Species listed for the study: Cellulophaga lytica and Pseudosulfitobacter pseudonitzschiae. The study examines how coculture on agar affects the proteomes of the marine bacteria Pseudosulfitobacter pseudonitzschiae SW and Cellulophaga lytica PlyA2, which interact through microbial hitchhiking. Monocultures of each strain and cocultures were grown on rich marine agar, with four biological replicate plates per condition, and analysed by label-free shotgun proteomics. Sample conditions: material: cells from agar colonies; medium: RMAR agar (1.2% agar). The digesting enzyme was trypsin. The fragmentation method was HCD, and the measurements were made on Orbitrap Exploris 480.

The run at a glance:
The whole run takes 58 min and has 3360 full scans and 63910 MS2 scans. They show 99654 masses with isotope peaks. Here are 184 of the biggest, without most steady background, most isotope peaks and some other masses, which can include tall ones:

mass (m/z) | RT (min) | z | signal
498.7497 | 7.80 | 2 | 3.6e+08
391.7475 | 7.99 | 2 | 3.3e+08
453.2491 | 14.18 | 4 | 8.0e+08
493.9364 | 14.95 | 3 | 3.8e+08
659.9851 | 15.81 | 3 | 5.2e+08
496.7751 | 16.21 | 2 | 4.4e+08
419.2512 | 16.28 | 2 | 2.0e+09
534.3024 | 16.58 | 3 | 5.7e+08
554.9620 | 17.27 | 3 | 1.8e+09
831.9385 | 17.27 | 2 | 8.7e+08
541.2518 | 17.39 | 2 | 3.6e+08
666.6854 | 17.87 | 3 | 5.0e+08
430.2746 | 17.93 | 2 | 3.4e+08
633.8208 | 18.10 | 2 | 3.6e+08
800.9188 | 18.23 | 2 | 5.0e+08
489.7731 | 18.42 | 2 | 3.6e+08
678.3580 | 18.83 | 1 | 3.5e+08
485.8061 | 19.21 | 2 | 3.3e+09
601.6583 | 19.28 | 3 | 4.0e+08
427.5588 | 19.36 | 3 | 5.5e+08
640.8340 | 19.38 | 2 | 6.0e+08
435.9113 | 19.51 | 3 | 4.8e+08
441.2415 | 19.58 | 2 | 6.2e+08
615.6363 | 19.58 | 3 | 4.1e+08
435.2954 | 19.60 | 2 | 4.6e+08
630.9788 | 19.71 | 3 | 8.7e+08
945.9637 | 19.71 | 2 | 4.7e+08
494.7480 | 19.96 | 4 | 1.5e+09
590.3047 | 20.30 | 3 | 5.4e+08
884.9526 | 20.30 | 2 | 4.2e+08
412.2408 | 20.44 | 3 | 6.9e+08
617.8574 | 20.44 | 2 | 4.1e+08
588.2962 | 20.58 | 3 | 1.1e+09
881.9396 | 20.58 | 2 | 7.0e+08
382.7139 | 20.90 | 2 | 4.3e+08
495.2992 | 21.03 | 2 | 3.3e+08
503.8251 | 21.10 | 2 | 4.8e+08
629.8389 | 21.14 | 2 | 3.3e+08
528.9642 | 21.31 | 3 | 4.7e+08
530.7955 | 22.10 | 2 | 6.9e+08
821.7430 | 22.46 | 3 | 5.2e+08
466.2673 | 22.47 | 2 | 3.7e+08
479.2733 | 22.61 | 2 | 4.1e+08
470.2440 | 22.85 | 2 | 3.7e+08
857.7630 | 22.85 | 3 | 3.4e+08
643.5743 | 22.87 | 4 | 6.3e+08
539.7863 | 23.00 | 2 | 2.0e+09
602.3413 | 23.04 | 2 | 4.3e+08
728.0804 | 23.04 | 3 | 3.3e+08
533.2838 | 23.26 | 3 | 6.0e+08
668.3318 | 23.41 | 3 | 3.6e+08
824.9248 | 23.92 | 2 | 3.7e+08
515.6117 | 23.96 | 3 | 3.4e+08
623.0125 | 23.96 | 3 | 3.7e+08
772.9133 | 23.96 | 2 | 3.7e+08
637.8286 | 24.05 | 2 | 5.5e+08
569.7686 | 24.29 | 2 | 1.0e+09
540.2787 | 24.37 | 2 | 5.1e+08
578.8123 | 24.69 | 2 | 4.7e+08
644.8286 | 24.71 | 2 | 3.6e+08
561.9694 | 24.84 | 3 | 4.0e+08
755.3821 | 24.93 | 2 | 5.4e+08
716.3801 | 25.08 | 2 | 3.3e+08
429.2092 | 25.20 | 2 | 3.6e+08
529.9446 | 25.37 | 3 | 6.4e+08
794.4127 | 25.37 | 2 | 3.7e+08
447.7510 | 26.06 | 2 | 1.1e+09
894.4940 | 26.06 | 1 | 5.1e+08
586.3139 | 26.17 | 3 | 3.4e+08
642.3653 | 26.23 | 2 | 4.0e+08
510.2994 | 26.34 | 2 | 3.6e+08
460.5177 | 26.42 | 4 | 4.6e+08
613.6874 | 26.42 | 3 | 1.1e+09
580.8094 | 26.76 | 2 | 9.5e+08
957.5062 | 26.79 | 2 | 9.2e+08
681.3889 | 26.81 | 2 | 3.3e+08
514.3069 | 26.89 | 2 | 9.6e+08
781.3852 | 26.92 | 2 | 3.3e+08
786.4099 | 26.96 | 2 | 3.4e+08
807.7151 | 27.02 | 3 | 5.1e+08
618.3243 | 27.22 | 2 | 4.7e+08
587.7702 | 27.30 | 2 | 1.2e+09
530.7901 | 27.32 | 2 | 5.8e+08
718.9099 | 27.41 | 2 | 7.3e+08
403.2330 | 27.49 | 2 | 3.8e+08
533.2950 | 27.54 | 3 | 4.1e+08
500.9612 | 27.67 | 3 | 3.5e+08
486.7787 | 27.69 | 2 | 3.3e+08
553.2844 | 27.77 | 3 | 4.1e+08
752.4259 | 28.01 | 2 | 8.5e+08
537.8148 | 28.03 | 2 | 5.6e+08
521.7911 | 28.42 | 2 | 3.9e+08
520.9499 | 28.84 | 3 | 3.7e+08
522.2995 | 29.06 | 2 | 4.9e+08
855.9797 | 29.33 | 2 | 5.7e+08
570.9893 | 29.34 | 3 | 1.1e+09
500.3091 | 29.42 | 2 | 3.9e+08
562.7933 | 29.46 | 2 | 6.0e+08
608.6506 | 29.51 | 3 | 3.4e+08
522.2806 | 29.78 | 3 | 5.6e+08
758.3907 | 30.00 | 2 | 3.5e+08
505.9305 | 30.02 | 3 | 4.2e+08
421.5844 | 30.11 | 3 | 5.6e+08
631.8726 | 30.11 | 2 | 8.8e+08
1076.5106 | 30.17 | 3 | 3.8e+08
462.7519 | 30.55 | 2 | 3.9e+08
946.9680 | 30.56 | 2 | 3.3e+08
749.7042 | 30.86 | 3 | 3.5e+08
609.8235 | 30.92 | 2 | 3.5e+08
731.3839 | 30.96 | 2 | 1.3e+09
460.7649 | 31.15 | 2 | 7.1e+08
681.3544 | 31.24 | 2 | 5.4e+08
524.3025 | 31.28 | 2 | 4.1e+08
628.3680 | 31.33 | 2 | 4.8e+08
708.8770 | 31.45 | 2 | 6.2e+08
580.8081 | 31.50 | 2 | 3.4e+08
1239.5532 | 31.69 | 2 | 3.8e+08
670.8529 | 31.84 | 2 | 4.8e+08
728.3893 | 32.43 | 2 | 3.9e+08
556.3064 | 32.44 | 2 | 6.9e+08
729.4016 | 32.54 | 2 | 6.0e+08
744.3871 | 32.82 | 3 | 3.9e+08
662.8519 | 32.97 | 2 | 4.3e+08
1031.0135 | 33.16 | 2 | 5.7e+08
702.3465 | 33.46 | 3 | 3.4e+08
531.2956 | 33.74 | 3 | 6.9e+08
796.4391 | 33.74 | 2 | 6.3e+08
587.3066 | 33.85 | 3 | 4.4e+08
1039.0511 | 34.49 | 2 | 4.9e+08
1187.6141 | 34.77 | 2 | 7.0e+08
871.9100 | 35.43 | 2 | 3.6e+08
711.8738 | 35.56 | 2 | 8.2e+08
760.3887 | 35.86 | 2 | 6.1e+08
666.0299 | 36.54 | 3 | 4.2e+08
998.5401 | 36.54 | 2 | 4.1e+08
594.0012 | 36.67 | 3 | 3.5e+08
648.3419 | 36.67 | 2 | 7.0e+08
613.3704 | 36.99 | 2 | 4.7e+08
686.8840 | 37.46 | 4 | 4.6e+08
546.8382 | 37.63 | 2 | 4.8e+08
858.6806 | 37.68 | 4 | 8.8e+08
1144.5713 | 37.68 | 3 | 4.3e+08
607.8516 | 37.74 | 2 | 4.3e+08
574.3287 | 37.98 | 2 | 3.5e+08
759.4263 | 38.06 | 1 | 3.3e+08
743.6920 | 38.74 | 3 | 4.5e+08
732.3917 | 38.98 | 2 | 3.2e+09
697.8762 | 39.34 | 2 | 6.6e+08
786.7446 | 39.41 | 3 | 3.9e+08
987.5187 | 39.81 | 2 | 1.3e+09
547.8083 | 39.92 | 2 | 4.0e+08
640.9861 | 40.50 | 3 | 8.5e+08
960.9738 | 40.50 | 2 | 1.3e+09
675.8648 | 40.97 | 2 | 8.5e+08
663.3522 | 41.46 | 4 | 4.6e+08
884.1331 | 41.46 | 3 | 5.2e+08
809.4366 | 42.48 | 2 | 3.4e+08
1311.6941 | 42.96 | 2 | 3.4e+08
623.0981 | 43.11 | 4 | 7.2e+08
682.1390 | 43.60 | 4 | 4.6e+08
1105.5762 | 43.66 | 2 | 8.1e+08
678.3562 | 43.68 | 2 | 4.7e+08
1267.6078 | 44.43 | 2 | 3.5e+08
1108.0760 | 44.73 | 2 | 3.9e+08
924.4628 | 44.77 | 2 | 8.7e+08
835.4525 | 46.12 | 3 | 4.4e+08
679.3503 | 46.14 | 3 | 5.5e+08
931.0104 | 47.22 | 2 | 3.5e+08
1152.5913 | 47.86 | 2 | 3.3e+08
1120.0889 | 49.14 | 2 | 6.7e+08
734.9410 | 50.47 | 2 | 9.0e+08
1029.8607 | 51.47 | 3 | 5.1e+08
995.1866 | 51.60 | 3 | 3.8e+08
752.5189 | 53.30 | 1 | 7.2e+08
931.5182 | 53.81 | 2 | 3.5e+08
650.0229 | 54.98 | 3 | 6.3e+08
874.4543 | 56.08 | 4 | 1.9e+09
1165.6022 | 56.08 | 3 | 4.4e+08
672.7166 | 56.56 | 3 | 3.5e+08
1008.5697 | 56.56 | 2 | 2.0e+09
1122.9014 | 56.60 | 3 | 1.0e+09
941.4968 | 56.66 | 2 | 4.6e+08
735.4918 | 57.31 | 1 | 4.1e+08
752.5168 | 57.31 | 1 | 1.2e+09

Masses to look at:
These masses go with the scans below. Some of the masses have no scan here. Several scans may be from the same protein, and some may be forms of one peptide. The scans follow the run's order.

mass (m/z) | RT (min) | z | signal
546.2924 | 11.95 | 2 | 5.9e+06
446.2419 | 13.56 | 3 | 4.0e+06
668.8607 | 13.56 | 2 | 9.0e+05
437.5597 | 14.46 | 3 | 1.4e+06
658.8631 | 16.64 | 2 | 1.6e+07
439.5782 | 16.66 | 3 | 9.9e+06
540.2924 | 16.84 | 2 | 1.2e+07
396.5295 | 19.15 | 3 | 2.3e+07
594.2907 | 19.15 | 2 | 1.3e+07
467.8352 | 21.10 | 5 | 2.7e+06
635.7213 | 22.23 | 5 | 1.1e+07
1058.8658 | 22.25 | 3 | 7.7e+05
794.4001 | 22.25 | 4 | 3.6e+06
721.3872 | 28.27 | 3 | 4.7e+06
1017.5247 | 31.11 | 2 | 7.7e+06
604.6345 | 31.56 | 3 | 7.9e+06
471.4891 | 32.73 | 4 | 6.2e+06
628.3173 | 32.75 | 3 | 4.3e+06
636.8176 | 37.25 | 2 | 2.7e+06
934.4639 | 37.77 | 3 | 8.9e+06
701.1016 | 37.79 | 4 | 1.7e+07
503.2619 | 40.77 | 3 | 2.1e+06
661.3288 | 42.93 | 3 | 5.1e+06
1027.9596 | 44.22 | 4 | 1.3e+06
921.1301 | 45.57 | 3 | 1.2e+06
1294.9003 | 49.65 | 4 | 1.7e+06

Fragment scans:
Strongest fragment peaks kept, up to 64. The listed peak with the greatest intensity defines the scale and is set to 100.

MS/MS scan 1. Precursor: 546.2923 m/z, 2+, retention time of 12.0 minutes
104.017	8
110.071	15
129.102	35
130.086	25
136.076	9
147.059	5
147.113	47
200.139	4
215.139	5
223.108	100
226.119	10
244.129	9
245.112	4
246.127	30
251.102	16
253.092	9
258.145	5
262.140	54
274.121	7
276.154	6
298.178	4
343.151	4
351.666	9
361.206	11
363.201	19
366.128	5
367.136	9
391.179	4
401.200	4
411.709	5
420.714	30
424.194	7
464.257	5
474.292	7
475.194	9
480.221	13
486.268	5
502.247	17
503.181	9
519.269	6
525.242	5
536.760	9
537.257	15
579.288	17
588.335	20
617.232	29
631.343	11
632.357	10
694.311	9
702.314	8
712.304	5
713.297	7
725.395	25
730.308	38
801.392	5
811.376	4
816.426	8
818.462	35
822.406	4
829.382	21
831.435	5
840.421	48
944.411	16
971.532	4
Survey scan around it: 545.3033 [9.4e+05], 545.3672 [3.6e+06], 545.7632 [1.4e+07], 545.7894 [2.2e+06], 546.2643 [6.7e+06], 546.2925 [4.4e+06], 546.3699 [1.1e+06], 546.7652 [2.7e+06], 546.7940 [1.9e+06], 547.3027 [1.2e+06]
Fragment ions: y1 = 147.113, y1-H2O = 129.102, y7 = 818.462, a2 = 246.127, y1-NH3 = 130.086, y4-NH3 = 502.247, y5 = 632.357, b7 = 816.426, b2 = 274.121, y2 = 276.154, y4 = 519.269, y2-H2O = 258.145, a1 = 147.059, y3 = 391.179
Suggested sequence: C[+71.0371]VSVLKDEK
Probability: 90%
Probable co-eluting peptide: SYDHNLVDK [z=2] - b2 = 251.102, y2 = 262.140, y3 = 361.206, b3 = 366.128, y4 = 474.292, y5 = 588.335, b5 = 617.232, y6 = 725.395, b6 = 730.308, b7 = 829.382, y7 = 840.421, b8 = 944.411

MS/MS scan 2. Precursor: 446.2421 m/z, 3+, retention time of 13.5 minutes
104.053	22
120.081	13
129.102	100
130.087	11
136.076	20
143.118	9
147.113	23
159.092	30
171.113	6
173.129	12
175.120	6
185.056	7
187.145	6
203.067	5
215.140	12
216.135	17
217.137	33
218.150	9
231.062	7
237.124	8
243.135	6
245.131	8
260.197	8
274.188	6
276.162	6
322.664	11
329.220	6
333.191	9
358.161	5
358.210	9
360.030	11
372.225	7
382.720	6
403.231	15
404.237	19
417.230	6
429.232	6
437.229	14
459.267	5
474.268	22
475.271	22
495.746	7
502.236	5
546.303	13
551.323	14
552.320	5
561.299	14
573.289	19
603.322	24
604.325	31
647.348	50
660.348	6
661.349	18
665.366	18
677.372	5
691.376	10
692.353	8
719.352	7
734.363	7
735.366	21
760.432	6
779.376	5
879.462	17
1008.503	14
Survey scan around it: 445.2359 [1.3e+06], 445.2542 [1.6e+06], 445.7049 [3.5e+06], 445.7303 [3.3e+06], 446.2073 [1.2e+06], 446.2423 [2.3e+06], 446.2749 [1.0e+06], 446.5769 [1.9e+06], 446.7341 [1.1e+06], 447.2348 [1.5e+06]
Fragment ions: y1-H2O = 129.102, y5-H2O = 647.348, y1 = 147.113, b5 = 573.289, y5 = 665.366, y7 = 879.462, b2 = 216.135, y4 = 551.323, y9 2+ = 561.299, y8 = 1008.503, immonium F = 120.081, y1-NH3 = 130.087, y8-H2O 2+ = 495.746, y10 3+ = 417.230, y6 2+ = 382.720, y4 2+ = 276.162, b3 = 329.220, internal IED = 358.161
Suggested sequence: SKIEDVNFKEK
Probability: 99%

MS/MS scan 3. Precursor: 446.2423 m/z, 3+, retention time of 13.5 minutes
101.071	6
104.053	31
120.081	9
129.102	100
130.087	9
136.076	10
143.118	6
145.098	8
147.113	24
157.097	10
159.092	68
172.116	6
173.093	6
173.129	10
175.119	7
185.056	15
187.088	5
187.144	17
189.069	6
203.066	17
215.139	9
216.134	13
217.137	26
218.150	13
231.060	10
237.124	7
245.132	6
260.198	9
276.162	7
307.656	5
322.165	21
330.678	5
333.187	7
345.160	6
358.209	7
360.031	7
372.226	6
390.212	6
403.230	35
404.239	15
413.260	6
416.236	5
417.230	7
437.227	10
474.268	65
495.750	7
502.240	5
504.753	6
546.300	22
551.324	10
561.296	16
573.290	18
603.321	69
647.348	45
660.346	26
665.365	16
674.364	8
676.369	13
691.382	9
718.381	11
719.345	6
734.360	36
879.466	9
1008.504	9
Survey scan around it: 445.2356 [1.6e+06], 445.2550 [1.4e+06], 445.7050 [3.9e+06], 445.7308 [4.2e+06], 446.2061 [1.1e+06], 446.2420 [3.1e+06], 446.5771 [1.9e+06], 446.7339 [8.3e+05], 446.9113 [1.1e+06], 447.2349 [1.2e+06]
The same precursor as scan 2 and at about the same time. The peaks in common include that scan's y1, y4, y4 2+, y5, y7, y8, y9 2+ and y10 3+.
Fragment ions: y1-H2O = 129.102, y5-H2O = 647.348, y1 = 147.113, b5 = 573.290, y5 = 665.365, y9 2+ = 561.296, b2 = 216.134, y4 = 551.324, y1-NH3 = 130.087, y7 = 879.466, immonium F = 120.081, y8 = 1008.504, y8-H2O 2+ = 495.750, y10 3+ = 417.230, y4 2+ = 276.162, y5 2+ = 333.187, y8 2+ = 504.753
Suggested sequence: SKIEDVNFKEK
Probability: 99%
Probable co-eluting peptide: GVMGVGTNR [z=2] - b2 = 157.097, y1 = 175.119, b4 = 345.160, y3 = 390.212, y5 = 546.300, y6 = 603.321, y7 = 734.360

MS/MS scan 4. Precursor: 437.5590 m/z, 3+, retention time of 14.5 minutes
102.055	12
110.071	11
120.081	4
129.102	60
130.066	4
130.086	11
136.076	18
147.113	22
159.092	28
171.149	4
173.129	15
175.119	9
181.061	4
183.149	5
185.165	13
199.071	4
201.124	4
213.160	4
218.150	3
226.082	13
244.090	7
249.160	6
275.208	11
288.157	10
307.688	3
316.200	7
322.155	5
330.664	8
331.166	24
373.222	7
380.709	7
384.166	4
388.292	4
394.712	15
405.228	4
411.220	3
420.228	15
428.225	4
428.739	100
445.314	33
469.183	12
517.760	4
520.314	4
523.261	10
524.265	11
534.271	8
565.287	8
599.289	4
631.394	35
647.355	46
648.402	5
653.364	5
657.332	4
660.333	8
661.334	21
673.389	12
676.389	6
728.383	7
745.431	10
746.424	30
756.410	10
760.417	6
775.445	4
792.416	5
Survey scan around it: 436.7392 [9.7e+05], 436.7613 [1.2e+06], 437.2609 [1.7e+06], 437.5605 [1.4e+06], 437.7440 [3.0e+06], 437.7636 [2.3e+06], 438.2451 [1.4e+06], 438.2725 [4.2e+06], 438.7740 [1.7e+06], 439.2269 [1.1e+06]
Fragment ions: none
Suggested sequence: no reliable match

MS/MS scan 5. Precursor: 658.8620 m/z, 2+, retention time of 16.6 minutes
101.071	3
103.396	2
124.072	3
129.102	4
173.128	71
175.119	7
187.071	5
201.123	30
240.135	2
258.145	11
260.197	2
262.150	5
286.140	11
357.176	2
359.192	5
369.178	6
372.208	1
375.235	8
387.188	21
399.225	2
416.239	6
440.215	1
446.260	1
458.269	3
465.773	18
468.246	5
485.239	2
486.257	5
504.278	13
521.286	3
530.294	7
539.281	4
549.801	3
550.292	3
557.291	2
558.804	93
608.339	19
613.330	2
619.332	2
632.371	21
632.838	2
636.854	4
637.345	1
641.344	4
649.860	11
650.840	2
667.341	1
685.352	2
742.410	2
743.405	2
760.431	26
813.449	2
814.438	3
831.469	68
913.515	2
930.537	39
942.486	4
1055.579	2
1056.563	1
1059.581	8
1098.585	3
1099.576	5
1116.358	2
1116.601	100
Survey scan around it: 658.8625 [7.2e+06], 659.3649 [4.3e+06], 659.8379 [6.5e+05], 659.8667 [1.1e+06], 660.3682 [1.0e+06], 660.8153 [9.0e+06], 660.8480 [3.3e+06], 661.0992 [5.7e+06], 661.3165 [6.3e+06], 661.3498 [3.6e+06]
Fragment ions: y10 = 1116.601, y10 2+ = 558.804, a2 = 173.128, y7 = 831.469, y8 = 930.537, b2 = 201.123, y6 = 760.431, y5 = 632.371, b4 = 387.188, y11 2+ = 608.339, y8 2+ = 465.773, y4 = 504.278, parent-H2O 2+ = 649.860, b3 = 258.145, internal VGE = 286.140, y3 = 375.235, y9 = 1059.581, y9 2+ = 530.294, y1 = 175.119, b4-H2O = 369.178, y7 2+ = 416.239, internal GE = 187.071, b5 = 486.257, a4 = 359.192, y10-NH3 = 1099.576, b5-H2O = 468.246, y2 = 262.150, b9 = 942.486, b6-H2O = 539.281, immonium Q = 101.071, y10-H2O 2+ = 549.801, y7-NH3 = 814.438, y10-H2O = 1098.585, y10-NH3 2+ = 550.292, y9-H2O 2+ = 521.286, y6-NH3 = 743.405, y8-NH3 = 913.515, b6 = 557.291, b10 = 1055.579, b3-H2O = 240.135, internal GEVA = 357.176, b7 = 685.352, b8 = 813.449, b7-H2O = 667.341, y6-NH3 2+ = 372.208
Suggested sequence: TVGEVAQKELSR
Probability: 99%

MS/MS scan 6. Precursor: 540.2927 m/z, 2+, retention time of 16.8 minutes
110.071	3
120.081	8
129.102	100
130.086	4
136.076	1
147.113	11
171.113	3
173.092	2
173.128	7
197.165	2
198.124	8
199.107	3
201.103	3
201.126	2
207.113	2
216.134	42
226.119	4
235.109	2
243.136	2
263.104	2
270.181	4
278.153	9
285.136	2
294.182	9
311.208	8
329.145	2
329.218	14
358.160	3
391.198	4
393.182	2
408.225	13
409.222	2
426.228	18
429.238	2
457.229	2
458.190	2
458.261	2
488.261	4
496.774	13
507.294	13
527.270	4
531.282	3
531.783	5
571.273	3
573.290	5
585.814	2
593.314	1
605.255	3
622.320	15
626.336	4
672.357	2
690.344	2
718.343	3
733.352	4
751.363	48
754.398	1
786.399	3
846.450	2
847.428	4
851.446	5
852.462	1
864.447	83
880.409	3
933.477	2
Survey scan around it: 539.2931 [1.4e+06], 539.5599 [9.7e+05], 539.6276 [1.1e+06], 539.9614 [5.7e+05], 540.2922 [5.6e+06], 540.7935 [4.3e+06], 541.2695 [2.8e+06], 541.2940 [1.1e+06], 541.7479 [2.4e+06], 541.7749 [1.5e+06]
Against scan 2, the neutral mass is about 257.13 Da lighter. The peaks in common include that scan's b2, b3, b5 and y1. Shifted by that mass: scan 2's y4 to 294.182 (y2 here), y5 to 408.225 (y3 here), y7 to 622.320 (y5 here), y8 to 751.363 (y6 here).
Fragment ions: y1-H2O = 129.102, y7 = 864.447, y6 = 751.363, b2 = 216.134, y5 = 622.320, b3 = 329.218, y4 = 507.294, y8 2+ = 496.774, y3 = 408.225, y1 = 147.113, y2 = 294.182, b2-H2O = 198.124, immonium F = 120.081, b3-H2O = 311.208, b5 = 573.290, y6-H2O = 733.352, y1-NH3 = 130.086, y3-NH3 = 391.198, y7-NH3 = 847.428, y8-NH3 2+ = 488.261, internal IED = 358.160, b2-NH3 = 199.107, b7 = 786.399, parent-H2O 2+ = 531.282, b6 = 672.357, internal IEDV = 457.229, b4 = 458.261, internal EDVN = 458.190, b8 = 933.477, internal IE = 243.136, internal DVN = 329.145
Suggested sequence: SKIEDVNFK
Probability: 99%

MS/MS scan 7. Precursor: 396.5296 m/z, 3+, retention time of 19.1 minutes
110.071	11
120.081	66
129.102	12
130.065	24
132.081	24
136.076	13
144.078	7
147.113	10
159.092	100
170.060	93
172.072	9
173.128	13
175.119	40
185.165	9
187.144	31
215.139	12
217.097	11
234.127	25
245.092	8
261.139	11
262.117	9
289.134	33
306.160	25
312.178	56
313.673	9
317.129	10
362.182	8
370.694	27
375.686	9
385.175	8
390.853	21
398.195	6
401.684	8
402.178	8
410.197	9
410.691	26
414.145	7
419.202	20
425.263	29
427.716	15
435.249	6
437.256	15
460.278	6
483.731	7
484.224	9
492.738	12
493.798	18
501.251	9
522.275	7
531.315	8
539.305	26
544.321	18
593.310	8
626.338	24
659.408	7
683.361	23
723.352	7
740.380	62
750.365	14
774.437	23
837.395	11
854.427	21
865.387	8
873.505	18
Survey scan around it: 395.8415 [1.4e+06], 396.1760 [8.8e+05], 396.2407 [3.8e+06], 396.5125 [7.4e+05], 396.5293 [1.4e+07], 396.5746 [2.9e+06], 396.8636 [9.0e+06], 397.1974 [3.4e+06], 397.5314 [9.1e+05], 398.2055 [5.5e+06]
Fragment ions: immonium W = 159.092, immonium F = 120.081, y7 = 740.380, y2 = 312.178, y1 = 175.119, y3 = 425.263, y7 2+ = 370.694, y4 = 539.305, a2 = 306.160, y5 = 626.338, y6 = 683.361, y8 = 854.427, parent-NH3 3+ = 390.853, y8-NH3 2+ = 419.202, y8 2+ = 427.716, y9-NH3 2+ = 492.738, immonium H = 110.071, y8-NH3 = 837.395, y9 2+ = 501.251, internal NG = 172.072, y5 2+ = 313.673, y7-NH3 2+ = 362.182, y4-NH3 = 522.275, internal NG-CO = 144.078, y7-NH3 = 723.352
Suggested sequence: WFNGGSNLHR
Probability: 99%
Probable co-eluting peptide: VTLVDKAALEK [z=3] - y1 = 147.113, y4 = 460.278, y5 = 531.315, y6 = 659.408, y7 = 774.437, y8 = 873.505

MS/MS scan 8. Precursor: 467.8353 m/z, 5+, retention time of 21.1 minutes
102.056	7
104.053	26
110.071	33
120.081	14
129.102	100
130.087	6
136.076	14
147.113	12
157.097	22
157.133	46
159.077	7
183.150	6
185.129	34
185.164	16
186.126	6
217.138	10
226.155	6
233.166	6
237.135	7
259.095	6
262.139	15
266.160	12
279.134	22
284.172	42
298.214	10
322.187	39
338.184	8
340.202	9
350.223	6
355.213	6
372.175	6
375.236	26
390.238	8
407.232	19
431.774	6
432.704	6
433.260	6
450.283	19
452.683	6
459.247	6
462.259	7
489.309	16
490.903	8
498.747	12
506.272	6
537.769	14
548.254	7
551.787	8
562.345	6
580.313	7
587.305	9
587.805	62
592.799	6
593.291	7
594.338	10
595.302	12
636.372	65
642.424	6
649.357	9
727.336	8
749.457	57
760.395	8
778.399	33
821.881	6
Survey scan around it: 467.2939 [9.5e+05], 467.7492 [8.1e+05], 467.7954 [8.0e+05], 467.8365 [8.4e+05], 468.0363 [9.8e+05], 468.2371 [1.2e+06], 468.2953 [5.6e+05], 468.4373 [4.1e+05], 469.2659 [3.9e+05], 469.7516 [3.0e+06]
Fragment ions: y1-H2O = 129.102, immonium H = 110.071, immonium M = 104.053, y2 = 262.139, y10 2+ = 537.769, y1 = 147.113, b9 2+ = 498.747, a2 = 217.138, b5 = 594.338, y7 = 727.336, y13 3+ = 490.903, y11-NH3 2+ = 593.291, immonium E = 102.056, y15 3+ = 548.254, y8 2+ = 432.704, y15 2+ = 821.881, y1-NH3 = 130.087, y11-H2O 2+ = 592.799
Suggested sequence: MLVHLVGDMHQPLHAGHAEDK
Probability: 90%

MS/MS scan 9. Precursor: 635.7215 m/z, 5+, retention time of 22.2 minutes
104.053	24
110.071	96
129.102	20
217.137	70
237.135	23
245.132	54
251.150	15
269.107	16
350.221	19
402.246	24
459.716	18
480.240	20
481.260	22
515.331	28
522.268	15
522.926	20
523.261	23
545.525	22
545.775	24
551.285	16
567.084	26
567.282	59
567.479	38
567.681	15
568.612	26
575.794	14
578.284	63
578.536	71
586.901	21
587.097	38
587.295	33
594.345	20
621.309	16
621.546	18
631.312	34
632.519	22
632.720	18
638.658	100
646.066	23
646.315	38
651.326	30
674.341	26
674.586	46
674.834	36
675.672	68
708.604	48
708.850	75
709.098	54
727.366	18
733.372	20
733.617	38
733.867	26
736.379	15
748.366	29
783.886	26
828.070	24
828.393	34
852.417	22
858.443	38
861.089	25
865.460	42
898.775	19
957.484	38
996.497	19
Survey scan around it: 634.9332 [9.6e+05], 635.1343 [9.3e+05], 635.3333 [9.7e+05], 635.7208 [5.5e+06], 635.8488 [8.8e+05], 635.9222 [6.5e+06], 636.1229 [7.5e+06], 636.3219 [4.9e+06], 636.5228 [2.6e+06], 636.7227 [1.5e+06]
Compared with scan 8, this peptide measures about 839.43 Da heavier. Recurring here: scan 8's b5. Moved by the same mass, divided by the ion's charge: scan 8's y8 2+ to 852.417 (y16 2+ here), y10 2+ to 957.484 (y18 2+ here).
Fragment ions: y18 3+ = 638.658, immonium H = 110.071, a2 = 217.137, b10 2+ = 567.282, b2 = 245.132, b8 = 865.460, y18 2+ = 957.484, y8 = 858.443, b11 2+ = 631.312, y12 2+ = 651.326, y14 2+ = 748.366, y4 = 515.331, y15 2+ = 783.886, y16 3+ = 568.612, y26 5+ = 567.084, y24 3+ = 861.089, y3 = 402.246, immonium M = 104.053, y15 3+ isotope = 523.261, internal VH = 237.135, b4 = 481.260, y16 2+ = 852.417, y13 3+ = 480.240, y15 3+ = 522.926, b5 = 594.345, b9 = 996.497, internal LVH = 350.221, y25 3+ = 898.775, internal MH = 269.107, y10 2+ = 551.285, internal HL = 251.150, b13 2+ = 736.379
Suggested sequence: MLVHLVGDMHQPLHAGHAEDKGGNDIQVR
Probability: 99%

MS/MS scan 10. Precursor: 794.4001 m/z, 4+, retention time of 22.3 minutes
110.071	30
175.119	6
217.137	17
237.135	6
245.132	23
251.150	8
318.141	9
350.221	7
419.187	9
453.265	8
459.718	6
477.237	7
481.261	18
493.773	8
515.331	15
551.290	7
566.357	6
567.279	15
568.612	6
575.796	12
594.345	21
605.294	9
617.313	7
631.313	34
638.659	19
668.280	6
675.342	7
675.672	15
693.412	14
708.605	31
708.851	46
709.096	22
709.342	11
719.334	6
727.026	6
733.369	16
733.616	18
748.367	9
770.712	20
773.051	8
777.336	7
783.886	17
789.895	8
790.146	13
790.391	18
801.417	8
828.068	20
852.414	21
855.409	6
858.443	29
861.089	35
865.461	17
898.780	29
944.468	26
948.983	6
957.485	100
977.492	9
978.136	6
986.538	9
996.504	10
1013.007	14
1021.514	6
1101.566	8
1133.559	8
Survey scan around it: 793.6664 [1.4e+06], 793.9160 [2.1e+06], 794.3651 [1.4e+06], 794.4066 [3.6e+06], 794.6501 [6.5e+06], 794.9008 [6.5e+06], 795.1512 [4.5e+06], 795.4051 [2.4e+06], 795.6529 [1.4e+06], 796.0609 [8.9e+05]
The same neutral mass as scan 9, in a different charge state and at about the same time. The peaks in common include that scan's y14 2+, y15 2+, y16 2+, y16 3+, y18 2+, y18 3+, y24 3+ and y25 3+.
Fragment ions: y18 2+ = 957.485, y26 4+ isotope = 708.851, y24 3+ = 861.089, b11 2+ = 631.313, y26 4+ = 708.605, immonium H = 110.071, y25 3+ = 898.780, y8 = 858.443, y26 3+ = 944.468, b2 = 245.132, y26 4+ 2nd isotope = 709.096, b5 = 594.345, y16 2+ = 852.414, y23 3+ = 828.068, y21 3+ = 770.712, y18 3+ = 638.659, parent-NH3 4+ isotope = 790.391, b4 = 481.261, y27 4+ isotope = 733.616, b8 = 865.461, a2 = 217.137, y15 2+ = 783.886, y27 4+ = 733.369, y4 = 515.331, b10 2+ = 567.279, y19-NH3 2+ = 1013.007, b6 = 693.412, parent-NH3 4+ = 790.146, y26 4+ 3rd isotope = 709.342, b9 = 996.504, y27 3+ = 977.492, y14 2+ = 748.367, y9 = 986.538, y9 2+ = 493.773, b21 3+ = 773.051, y7 = 801.417, b10 = 1133.559, internal HL = 251.150, parent-H2O 4+ = 789.895, y10 = 1101.566, a4 = 453.265, internal LVH = 350.221, y10 2+ = 551.290, y1 = 175.119, y16 3+ = 568.612, y19 2+ = 1021.514, internal VH = 237.135, y20 3+ = 727.026
Suggested sequence: MLVHLVGDMHQPLHAGHAEDKGGNDIQVR
Probability: 99%

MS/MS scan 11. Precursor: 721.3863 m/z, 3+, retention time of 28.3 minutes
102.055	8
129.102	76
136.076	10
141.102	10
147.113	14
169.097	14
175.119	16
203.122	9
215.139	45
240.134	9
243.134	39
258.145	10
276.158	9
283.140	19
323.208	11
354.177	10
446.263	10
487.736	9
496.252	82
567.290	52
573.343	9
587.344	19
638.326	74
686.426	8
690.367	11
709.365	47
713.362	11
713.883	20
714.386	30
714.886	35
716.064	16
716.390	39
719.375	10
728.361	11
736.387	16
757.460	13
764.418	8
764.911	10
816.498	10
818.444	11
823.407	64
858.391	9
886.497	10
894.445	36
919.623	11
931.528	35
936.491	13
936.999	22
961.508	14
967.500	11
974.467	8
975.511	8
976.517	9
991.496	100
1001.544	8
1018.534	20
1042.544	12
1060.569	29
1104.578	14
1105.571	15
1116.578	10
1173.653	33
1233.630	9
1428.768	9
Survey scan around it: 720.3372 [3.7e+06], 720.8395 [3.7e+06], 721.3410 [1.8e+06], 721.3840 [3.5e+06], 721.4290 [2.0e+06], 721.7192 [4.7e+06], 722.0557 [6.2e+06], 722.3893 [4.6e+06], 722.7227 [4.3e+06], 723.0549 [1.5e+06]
Fragment ions: y1-H2O = 129.102, y13 2+ 2nd isotope = 714.886, y13 2+ isotope = 714.386, y13 2+ = 713.883, b6 = 736.387, y10 = 1104.578, y1 = 147.113, b13-NH3 2+ = 728.361, y2-H2O = 258.145, immonium Y = 136.076, b6-NH3 = 719.375, y4 = 446.263, y2 = 276.158, y9 isotope = 976.517, y9 = 975.511, y14 2+ = 764.418, immonium E = 102.055
Suggested sequence: KYTEITPPKEGDLMIGIEK
Probability: 90%

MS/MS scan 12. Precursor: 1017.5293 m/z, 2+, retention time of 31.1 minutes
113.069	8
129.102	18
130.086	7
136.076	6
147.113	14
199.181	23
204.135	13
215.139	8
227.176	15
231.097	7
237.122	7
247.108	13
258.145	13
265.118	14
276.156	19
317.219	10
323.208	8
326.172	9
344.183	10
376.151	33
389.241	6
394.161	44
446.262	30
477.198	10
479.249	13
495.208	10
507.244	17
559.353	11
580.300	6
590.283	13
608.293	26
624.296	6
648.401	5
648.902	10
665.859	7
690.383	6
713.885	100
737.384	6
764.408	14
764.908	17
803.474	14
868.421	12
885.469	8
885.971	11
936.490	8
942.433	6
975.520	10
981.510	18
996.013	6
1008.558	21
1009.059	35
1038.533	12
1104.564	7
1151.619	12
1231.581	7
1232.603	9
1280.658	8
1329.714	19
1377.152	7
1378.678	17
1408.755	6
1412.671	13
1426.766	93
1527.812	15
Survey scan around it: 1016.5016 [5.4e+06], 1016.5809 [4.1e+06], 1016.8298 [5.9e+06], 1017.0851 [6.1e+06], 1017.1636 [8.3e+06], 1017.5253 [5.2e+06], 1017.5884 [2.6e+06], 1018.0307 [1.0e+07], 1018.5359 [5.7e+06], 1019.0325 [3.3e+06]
Against scan 11, this peptide measures about 128.09 Da lighter. Shared peaks include that scan's y1, y2, y4, y9, y10, y13 2+ and y14 2+. Moved by the same mass: scan 11's b6 to 608.293 (b5 here).
Fragment ions: y13 2+ = 713.885, y13 = 1426.766, b3 = 394.161, b3-H2O = 376.151, y4 = 446.262, b5 = 608.293, y2 = 276.156, y12 = 1329.714, y1-H2O = 129.102, y14 2+ isotope = 764.908, b4 = 507.244, y14 = 1527.812, y1 = 147.113, y14 2+ = 764.408, y7 = 803.474, b2 = 265.118, b5-H2O = 590.283, y2-H2O = 258.145, a4 = 479.249, b2-H2O = 247.108, y16 2+ isotope = 885.971, internal TEI = 344.183, y9 = 975.520, internal TEI-H2O = 326.172, internal IT = 215.139, internal PPK = 323.208, y16 2+ = 885.469, b11 = 1231.581, y10 = 1104.564, a2 = 237.122, y1-NH3 = 130.086, internal TE = 231.097, immonium Y = 136.076, a5 = 580.300, y6 = 690.383, internal PPKEGD = 624.296, y13-H2O = 1408.755, y3 = 389.241
Suggested sequence: YTEITPPKEGDLMIGIEK
Probability: 99%

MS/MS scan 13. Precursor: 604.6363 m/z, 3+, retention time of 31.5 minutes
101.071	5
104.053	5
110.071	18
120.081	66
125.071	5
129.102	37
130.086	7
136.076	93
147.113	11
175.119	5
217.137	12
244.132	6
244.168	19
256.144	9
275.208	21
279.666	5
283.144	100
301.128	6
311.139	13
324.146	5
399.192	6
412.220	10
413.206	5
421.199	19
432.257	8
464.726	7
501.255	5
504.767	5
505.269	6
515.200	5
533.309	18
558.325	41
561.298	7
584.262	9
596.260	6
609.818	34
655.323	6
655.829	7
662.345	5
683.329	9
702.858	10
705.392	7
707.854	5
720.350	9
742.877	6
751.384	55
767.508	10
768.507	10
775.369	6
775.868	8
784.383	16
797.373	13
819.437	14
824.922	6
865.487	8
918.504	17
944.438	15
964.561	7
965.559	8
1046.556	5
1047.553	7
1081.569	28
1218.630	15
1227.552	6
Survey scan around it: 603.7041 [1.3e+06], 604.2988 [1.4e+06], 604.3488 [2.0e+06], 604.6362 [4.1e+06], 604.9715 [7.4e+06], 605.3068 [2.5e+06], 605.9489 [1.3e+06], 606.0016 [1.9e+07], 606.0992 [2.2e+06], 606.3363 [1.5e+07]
Fragment ions: a2 = 283.144, immonium Y = 136.076, immonium F = 120.081, y12 2+ = 751.384, y5 = 558.325, y1-H2O = 129.102, y10 2+ = 609.818, y9 = 1081.569, y2 = 275.208, internal PWH = 421.199, immonium H = 110.071, y8 = 918.504, y10 = 1218.630, y7 = 819.437, b2 = 311.139, internal PWHYVN = 797.373, y1 = 147.113, y11 2+ = 702.858, internal PADK = 412.220, internal PWHY = 584.262, internal PWHYV = 683.329, y6 = 705.392, y1-NH3 = 130.086, y12-NH3 2+ = 742.877, internal HY = 301.128, internal DK = 244.132, y13 2+ = 824.922, y5 2+ = 279.666, internal WH = 324.146, y12 3+ = 501.255
Suggested sequence: YFPWHYVNFPADKK
Probability: 99%

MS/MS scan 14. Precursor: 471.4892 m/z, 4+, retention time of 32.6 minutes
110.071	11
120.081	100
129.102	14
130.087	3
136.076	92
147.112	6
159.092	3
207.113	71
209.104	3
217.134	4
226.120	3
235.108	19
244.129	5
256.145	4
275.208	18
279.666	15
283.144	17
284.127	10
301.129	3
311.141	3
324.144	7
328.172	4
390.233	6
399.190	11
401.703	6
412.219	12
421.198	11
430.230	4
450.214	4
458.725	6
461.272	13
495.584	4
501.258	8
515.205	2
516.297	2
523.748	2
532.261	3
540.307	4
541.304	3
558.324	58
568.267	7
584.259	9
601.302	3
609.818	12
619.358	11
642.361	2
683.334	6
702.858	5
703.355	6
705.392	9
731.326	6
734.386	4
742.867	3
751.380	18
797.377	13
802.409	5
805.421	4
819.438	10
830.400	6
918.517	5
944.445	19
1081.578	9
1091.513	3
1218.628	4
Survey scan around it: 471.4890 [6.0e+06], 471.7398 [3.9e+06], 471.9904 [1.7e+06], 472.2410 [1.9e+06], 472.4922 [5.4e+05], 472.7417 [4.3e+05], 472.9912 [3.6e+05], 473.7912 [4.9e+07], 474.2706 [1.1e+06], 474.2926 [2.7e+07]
Against scan 13, the neutral mass is about 71.04 Da heavier. Shared peaks include scan 13's y6, y7, y9, y10, y10 2+, y11 2+, y12 2+ and y12 3+.
Fragment ions: immonium F = 120.081, immonium Y = 136.076, a2 = 207.113, y5 = 558.324, b2 = 235.108, y2 = 275.208, y12 2+ = 751.380, internal YF-CO = 283.144, y5 2+ = 279.666, y1-H2O = 129.102, internal PWHYVN = 797.377, y4 = 461.272, y10 2+ = 609.818, internal PADK = 412.219, internal PWH = 421.198, immonium H = 110.071, y7 = 819.438, internal PAD = 284.127, y9 = 1081.578, internal PWHY = 584.259, y6 = 705.392, y12 3+ = 501.258, internal FPWH = 568.267, internal WH = 324.144, y3 = 390.233, internal PWHYV = 683.334, y1 = 147.112, y11 2+ isotope = 703.355, internal DK = 244.129, y7-NH3 = 802.409, y11 2+ = 702.858, y10 = 1218.628, y1-NH3 = 130.087, y5-NH3 = 541.304, y12-NH3 2+ = 742.867, y10-NH3 2+ = 601.302, immonium W = 159.092, internal HY = 301.129, internal YF = 311.141, b8-H2O 2+ = 523.748
Suggested sequence: AYFPWHYVNFPADKK
Probability: 99%

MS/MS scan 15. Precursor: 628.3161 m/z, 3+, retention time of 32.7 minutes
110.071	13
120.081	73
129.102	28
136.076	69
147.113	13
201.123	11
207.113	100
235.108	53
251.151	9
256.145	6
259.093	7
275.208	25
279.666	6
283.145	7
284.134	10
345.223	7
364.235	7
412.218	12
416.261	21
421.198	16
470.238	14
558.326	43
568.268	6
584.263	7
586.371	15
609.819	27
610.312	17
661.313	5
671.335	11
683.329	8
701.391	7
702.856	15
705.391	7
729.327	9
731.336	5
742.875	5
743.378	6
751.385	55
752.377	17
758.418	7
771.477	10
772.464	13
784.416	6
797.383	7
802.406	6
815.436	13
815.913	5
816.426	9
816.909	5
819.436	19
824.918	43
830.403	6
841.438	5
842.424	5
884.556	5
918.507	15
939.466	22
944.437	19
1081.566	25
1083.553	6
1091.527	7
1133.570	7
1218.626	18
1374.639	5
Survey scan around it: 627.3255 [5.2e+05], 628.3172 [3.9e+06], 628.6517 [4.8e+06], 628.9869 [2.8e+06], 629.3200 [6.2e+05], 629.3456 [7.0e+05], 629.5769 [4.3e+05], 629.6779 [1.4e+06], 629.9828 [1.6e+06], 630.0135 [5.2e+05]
The same neutral mass as scan 14, in a different charge state and at about the same time. The peaks in common include scan 14's y5 2+, y6, y7, y9, y10, y10 2+, y11 2+ and y12 2+.
Fragment ions: a2 = 207.113, immonium F = 120.081, immonium Y = 136.076, y12 2+ = 751.385, b2 = 235.108, y13 2+ = 824.918, y5 = 558.326, y1-H2O = 129.102, y10 2+ = 609.819, y9 = 1081.566, y2 = 275.208, y7 = 819.436, y10 = 1218.626, internal PWH = 421.198, y8 = 918.507, y11 2+ = 702.856, immonium H = 110.071, y1 = 147.113, internal PADK = 412.218, internal PWHYV = 683.329, internal PWHY = 584.263, y6 = 705.391, internal FPWH = 568.268, y12-NH3 2+ isotope = 743.378, y7-NH3 = 802.406, y5 2+ = 279.666, y12-NH3 2+ = 742.875, y13-H2O 2+ = 815.913
Suggested sequence: AYFPWHYVNFPADKK
Probability: 99%

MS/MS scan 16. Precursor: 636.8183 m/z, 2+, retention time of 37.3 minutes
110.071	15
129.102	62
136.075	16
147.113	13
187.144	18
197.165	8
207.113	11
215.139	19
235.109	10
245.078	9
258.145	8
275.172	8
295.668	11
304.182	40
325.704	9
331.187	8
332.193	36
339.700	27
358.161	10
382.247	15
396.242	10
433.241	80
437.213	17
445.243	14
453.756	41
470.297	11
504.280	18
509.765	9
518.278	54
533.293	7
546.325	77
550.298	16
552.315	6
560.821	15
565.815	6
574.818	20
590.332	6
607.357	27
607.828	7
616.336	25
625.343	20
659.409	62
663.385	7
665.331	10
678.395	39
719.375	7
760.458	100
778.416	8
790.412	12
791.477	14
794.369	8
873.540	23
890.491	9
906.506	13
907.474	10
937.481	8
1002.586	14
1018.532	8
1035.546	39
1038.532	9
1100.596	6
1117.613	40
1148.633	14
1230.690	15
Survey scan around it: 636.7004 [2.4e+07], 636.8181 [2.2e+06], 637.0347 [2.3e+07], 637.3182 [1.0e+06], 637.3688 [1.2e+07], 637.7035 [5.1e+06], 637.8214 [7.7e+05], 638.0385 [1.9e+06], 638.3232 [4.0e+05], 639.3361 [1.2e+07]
Fragment ions: y1-H2O = 129.102, immonium Y = 136.075, y1 = 147.113, y7 = 790.412, a2 = 207.113, b2 = 235.109, y9 = 1038.532, y8 = 937.481, y5-H2O 2+ = 258.145, y6 = 719.375, y5 = 533.293
Suggested sequence: YATFAWLGDTK
Probability: 90%
Probable co-eluting peptide: KLIDHAIDELTLITGQK [z=3] - y2 = 275.172, y3 = 332.193, y4 = 433.241, b4 = 470.297, y5 = 546.325, b5 = 607.357, y6 = 659.409, b6 = 678.395, y7 = 760.458, b7 = 791.477, y8 = 873.540, b8 = 906.506, y9 = 1002.586, b9 = 1035.546, y10 = 1117.613, b10 = 1148.633, y11 = 1230.690

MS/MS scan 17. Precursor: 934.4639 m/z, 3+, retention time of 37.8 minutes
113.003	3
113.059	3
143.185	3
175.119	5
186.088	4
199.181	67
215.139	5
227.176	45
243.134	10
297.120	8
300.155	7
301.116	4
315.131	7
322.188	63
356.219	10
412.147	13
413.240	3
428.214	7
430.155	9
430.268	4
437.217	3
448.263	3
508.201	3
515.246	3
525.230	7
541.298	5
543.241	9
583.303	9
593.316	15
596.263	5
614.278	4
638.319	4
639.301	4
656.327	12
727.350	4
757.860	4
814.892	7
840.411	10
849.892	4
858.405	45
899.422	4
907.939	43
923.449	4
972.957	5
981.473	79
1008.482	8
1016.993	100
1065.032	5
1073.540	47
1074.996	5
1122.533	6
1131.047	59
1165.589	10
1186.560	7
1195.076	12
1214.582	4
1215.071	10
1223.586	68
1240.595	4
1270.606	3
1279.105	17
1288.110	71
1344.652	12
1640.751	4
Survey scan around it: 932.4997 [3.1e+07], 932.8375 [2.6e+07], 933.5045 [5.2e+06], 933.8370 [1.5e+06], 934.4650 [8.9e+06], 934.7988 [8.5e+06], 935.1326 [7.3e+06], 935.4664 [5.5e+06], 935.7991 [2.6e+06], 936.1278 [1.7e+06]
Fragment ions: y17 2+ = 1016.993, y16 2+ = 981.473, y22 2+ = 1288.110, y21 2+ = 1223.586, a2 = 199.181, y2 = 322.188, y19 2+ = 1131.047, y18 2+ = 1073.540, y14 2+ = 858.405, b2 = 227.176, y15 2+ = 907.939, y22-H2O 2+ = 1279.105, y4 = 593.316, y20 2+ = 1195.076, b6 = 656.327, y23 2+ = 1344.652, y21-NH3 2+ = 1215.071, internal LE = 243.134, b3 = 356.219, y9 = 1165.589, y9 2+ = 583.303, internal EGQD = 430.155, internal EGQ-H2O = 297.120, y17-NH3 2+ = 1008.482, internal LEGQ = 428.214, y20-NH3 2+ = 1186.560, internal LEG = 300.155, y13 2+ = 814.892, internal EGQ = 315.131, y19-NH3 2+ = 1122.533, y16-NH3 2+ = 972.957, b5 = 541.298, y1 = 175.119, internal LE-CO = 215.139, internal GQ = 186.088, internal GQD = 301.116, b6-H2O = 638.319, y15-NH3 2+ = 899.422, y12 2+ = 757.860, b6-NH3 = 639.301, y21-H2O 2+ = 1214.582, b22 2+ = 1240.595, y14-NH3 2+ = 849.892, b4 = 413.240, y3 = 437.217
Suggested sequence: ILEGQDLAFVSNYADEIKSDRDFR
Probability: 99%

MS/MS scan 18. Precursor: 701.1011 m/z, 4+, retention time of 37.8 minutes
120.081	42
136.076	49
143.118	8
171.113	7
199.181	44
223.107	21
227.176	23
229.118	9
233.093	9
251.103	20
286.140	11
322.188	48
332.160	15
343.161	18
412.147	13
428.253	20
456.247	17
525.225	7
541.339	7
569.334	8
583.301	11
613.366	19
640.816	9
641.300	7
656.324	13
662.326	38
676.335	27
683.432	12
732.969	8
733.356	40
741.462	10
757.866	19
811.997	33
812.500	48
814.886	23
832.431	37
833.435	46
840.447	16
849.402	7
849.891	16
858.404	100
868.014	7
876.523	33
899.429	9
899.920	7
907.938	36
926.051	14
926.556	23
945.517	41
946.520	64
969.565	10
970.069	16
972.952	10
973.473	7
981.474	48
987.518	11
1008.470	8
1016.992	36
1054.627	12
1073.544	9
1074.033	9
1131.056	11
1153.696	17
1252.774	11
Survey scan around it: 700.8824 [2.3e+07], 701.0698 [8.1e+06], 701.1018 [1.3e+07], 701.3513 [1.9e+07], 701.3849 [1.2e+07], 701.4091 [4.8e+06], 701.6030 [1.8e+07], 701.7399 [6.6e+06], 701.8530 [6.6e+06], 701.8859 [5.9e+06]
Same neutral mass as scan 17, in a different charge state and at about the same time. The peaks in common include that scan's y9 2+, y12 2+, y13 2+, y14 2+, y15 2+, y16 2+, y17 2+ and y19 2+.
Fragment ions: y14 2+ = 858.404, immonium Y = 136.076, y2 = 322.188, y16 2+ = 981.474, a2 = 199.181, immonium F = 120.081, y15 2+ = 907.938, y17 2+ = 1016.992, y11 2+ = 676.335, b2 = 227.176, y13 2+ = 814.886, y12 2+ = 757.866, b8 = 840.447, y14-NH3 2+ = 849.891, b6 = 656.324, y9 2+ = 583.301, b9 = 987.518, y19 2+ = 1131.056, y16-NH3 2+ = 972.952, y10 2+ = 640.816, y15-NH3 2+ = 899.429, internal DL = 229.118, y17-NH3 2+ = 1008.470, y14-H2O 2+ = 849.402
Suggested sequence: ILEGQDLAFVSNYADEIKSDRDFR
Probability: 99%
Probable co-eluting peptide: GLDGILVAPGFGER [z=2] - b2 = 171.113, b3 = 286.140, b4 = 343.161, b5 = 456.247, b6 = 569.334, y6 = 662.326, y8 = 832.431, y9 = 945.517

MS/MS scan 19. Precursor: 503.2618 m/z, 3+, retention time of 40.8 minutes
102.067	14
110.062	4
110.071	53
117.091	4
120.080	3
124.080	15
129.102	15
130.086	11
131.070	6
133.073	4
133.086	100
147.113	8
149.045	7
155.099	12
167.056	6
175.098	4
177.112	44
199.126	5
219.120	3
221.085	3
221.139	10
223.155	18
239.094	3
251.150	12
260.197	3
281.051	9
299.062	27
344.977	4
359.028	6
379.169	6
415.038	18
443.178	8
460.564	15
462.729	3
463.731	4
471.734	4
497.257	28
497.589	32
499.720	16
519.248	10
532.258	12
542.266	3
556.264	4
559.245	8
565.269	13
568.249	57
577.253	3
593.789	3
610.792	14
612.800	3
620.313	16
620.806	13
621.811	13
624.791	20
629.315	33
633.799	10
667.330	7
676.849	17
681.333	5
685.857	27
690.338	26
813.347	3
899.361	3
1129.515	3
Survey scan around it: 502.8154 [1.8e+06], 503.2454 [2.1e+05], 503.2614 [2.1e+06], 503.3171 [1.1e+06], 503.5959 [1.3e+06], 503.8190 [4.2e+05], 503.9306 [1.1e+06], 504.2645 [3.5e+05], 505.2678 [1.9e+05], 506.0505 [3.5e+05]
Fragment ions: none
Suggested sequence: unknown

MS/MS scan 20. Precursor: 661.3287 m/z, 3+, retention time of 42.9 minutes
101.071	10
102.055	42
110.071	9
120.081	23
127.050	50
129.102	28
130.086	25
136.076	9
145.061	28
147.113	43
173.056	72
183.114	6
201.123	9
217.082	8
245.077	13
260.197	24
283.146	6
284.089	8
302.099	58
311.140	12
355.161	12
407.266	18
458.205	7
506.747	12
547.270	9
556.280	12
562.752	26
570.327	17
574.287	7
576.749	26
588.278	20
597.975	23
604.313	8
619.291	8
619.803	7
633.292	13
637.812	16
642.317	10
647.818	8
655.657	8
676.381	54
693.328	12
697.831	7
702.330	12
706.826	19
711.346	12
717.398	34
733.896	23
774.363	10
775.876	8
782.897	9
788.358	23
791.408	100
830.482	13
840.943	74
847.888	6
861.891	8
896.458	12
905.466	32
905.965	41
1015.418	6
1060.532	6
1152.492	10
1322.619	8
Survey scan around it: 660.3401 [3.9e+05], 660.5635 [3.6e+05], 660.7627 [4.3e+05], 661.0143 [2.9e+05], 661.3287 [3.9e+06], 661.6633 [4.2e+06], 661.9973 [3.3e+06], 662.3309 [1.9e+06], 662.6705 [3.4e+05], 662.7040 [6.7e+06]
Fragment ions: none
Suggested sequence: unidentified

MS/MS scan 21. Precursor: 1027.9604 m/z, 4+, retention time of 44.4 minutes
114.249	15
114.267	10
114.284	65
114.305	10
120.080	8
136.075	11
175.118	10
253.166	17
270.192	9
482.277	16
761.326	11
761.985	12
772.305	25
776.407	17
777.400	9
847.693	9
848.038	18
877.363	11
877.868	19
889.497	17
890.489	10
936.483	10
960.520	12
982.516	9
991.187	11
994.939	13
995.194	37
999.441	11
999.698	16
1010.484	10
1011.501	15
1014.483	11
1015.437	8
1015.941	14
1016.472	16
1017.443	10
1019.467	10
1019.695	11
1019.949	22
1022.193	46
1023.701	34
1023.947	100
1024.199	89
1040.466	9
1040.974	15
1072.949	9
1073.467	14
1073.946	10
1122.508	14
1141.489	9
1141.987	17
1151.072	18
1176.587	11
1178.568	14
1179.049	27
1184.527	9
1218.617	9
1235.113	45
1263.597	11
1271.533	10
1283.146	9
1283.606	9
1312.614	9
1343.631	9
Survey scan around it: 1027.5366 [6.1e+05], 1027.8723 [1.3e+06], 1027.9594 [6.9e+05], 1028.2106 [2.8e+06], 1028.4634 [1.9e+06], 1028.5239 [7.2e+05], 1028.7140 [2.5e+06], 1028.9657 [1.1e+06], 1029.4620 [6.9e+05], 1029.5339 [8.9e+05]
Fragment ions: none
Suggested sequence: no peptide assigned

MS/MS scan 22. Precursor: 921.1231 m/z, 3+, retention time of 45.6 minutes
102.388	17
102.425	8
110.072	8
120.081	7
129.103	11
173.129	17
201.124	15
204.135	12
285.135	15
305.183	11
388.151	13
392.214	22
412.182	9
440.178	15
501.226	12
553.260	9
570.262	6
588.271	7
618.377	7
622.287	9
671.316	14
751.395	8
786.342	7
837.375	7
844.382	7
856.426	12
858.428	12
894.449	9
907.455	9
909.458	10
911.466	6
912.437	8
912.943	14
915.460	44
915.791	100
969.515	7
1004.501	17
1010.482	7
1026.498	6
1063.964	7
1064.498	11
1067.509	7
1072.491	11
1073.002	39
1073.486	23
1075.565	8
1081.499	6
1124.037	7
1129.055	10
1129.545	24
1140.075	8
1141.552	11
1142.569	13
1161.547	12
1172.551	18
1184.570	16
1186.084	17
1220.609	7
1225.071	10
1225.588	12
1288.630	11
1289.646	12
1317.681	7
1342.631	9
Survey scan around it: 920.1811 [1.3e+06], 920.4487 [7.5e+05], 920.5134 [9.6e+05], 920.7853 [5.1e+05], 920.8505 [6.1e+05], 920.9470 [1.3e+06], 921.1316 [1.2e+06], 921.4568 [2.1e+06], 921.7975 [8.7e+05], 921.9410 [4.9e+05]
Fragment ions: none
Suggested sequence: unidentified

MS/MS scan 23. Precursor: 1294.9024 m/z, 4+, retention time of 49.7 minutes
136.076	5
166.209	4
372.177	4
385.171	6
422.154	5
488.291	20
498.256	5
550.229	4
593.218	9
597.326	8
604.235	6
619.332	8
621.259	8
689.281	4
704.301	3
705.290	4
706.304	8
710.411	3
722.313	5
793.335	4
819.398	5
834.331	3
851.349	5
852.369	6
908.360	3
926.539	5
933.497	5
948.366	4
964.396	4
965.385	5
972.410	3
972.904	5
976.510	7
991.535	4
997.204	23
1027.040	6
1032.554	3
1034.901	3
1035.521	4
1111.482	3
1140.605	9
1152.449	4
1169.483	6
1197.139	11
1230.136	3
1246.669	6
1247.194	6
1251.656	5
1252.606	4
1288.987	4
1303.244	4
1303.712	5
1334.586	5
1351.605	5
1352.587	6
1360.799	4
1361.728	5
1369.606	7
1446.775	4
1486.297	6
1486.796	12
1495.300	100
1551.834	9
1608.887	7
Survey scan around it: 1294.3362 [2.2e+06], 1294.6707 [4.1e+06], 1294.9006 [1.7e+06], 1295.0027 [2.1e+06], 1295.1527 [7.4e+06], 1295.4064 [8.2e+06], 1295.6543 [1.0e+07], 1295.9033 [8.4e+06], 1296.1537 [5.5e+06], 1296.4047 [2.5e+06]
Fragment ions: none
Suggested sequence: no peptide assigned

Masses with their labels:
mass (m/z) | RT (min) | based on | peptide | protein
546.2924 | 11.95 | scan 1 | C[+71.0371]VSVLKDEK | S1/P1 nuclease (F0RA09)
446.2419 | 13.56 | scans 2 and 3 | SKIEDVNFKEK | DUF420 domain-containing protein (F0RCL4)
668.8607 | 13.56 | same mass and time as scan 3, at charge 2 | SKIEDVNFKEK | DUF420 domain-containing protein (F0RCL4)
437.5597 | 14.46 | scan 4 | no label | -
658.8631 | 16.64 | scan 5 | TVGEVAQKELSR | S1/P1 nuclease (F0RA09)
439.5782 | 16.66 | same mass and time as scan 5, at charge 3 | TVGEVAQKELSR | S1/P1 nuclease (F0RA09)
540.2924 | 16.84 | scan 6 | SKIEDVNFK | DUF420 domain-containing protein (F0RCL4)
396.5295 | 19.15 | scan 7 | WFNGGSNLHR | S1/P1 nuclease (F0RA09)
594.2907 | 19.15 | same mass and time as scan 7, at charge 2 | WFNGGSNLHR | S1/P1 nuclease (F0RA09)
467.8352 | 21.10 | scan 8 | MLVHLVGDMHQPLHAGHAEDK | S1/P1 nuclease (F0RA09)
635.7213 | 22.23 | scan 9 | MLVHLVGDMHQPLHAGHAEDKGGNDIQVR | S1/P1 nuclease (F0RA09)
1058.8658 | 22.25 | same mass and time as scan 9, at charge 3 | MLVHLVGDMHQPLHAGHAEDKGGNDIQVR | S1/P1 nuclease (F0RA09)
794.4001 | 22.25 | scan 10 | MLVHLVGDMHQPLHAGHAEDKGGNDIQVR | S1/P1 nuclease (F0RA09)
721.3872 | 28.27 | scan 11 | KYTEITPPKEGDLMIGIEK | S1/P1 nuclease (F0RA09)
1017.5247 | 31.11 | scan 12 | YTEITPPKEGDLMIGIEK | S1/P1 nuclease (F0RA09)
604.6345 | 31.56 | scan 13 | YFPWHYVNFPADKK | S1/P1 nuclease (F0RA09)
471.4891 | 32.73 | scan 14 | AYFPWHYVNFPADKK | S1/P1 nuclease (F0RA09)
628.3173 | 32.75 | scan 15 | AYFPWHYVNFPADKK | S1/P1 nuclease (F0RA09)
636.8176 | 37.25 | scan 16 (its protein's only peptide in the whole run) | YATFAWLGDTK | 6-phosphogluconate dehydrogenase (F0RGG8) (rests on one peptide)
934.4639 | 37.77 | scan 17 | ILEGQDLAFVSNYADEIKSDRDFR | S1/P1 nuclease (F0RA09)
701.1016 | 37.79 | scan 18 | ILEGQDLAFVSNYADEIKSDRDFR | S1/P1 nuclease (F0RA09)
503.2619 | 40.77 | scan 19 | no label | -
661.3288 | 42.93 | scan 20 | no label | -
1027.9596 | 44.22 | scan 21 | no label | -
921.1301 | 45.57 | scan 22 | no label | -
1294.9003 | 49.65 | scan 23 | no label | -

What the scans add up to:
- Scans 1, 5, 7, 8, 9, 10, 11, 12, 13, 14, 15, 17 and 18: 10 peptides of S1/P1 nuclease (Celly_0503, F0RA09). These scans cover residues 29-40, 49-114 and 126-164 of its 257 residues.
- Scans 2, 3 and 6: 2 peptides of DUF420 domain-containing protein (Celly_1888, F0RCL4). These scans cover residues 2-12 of its 179 residues.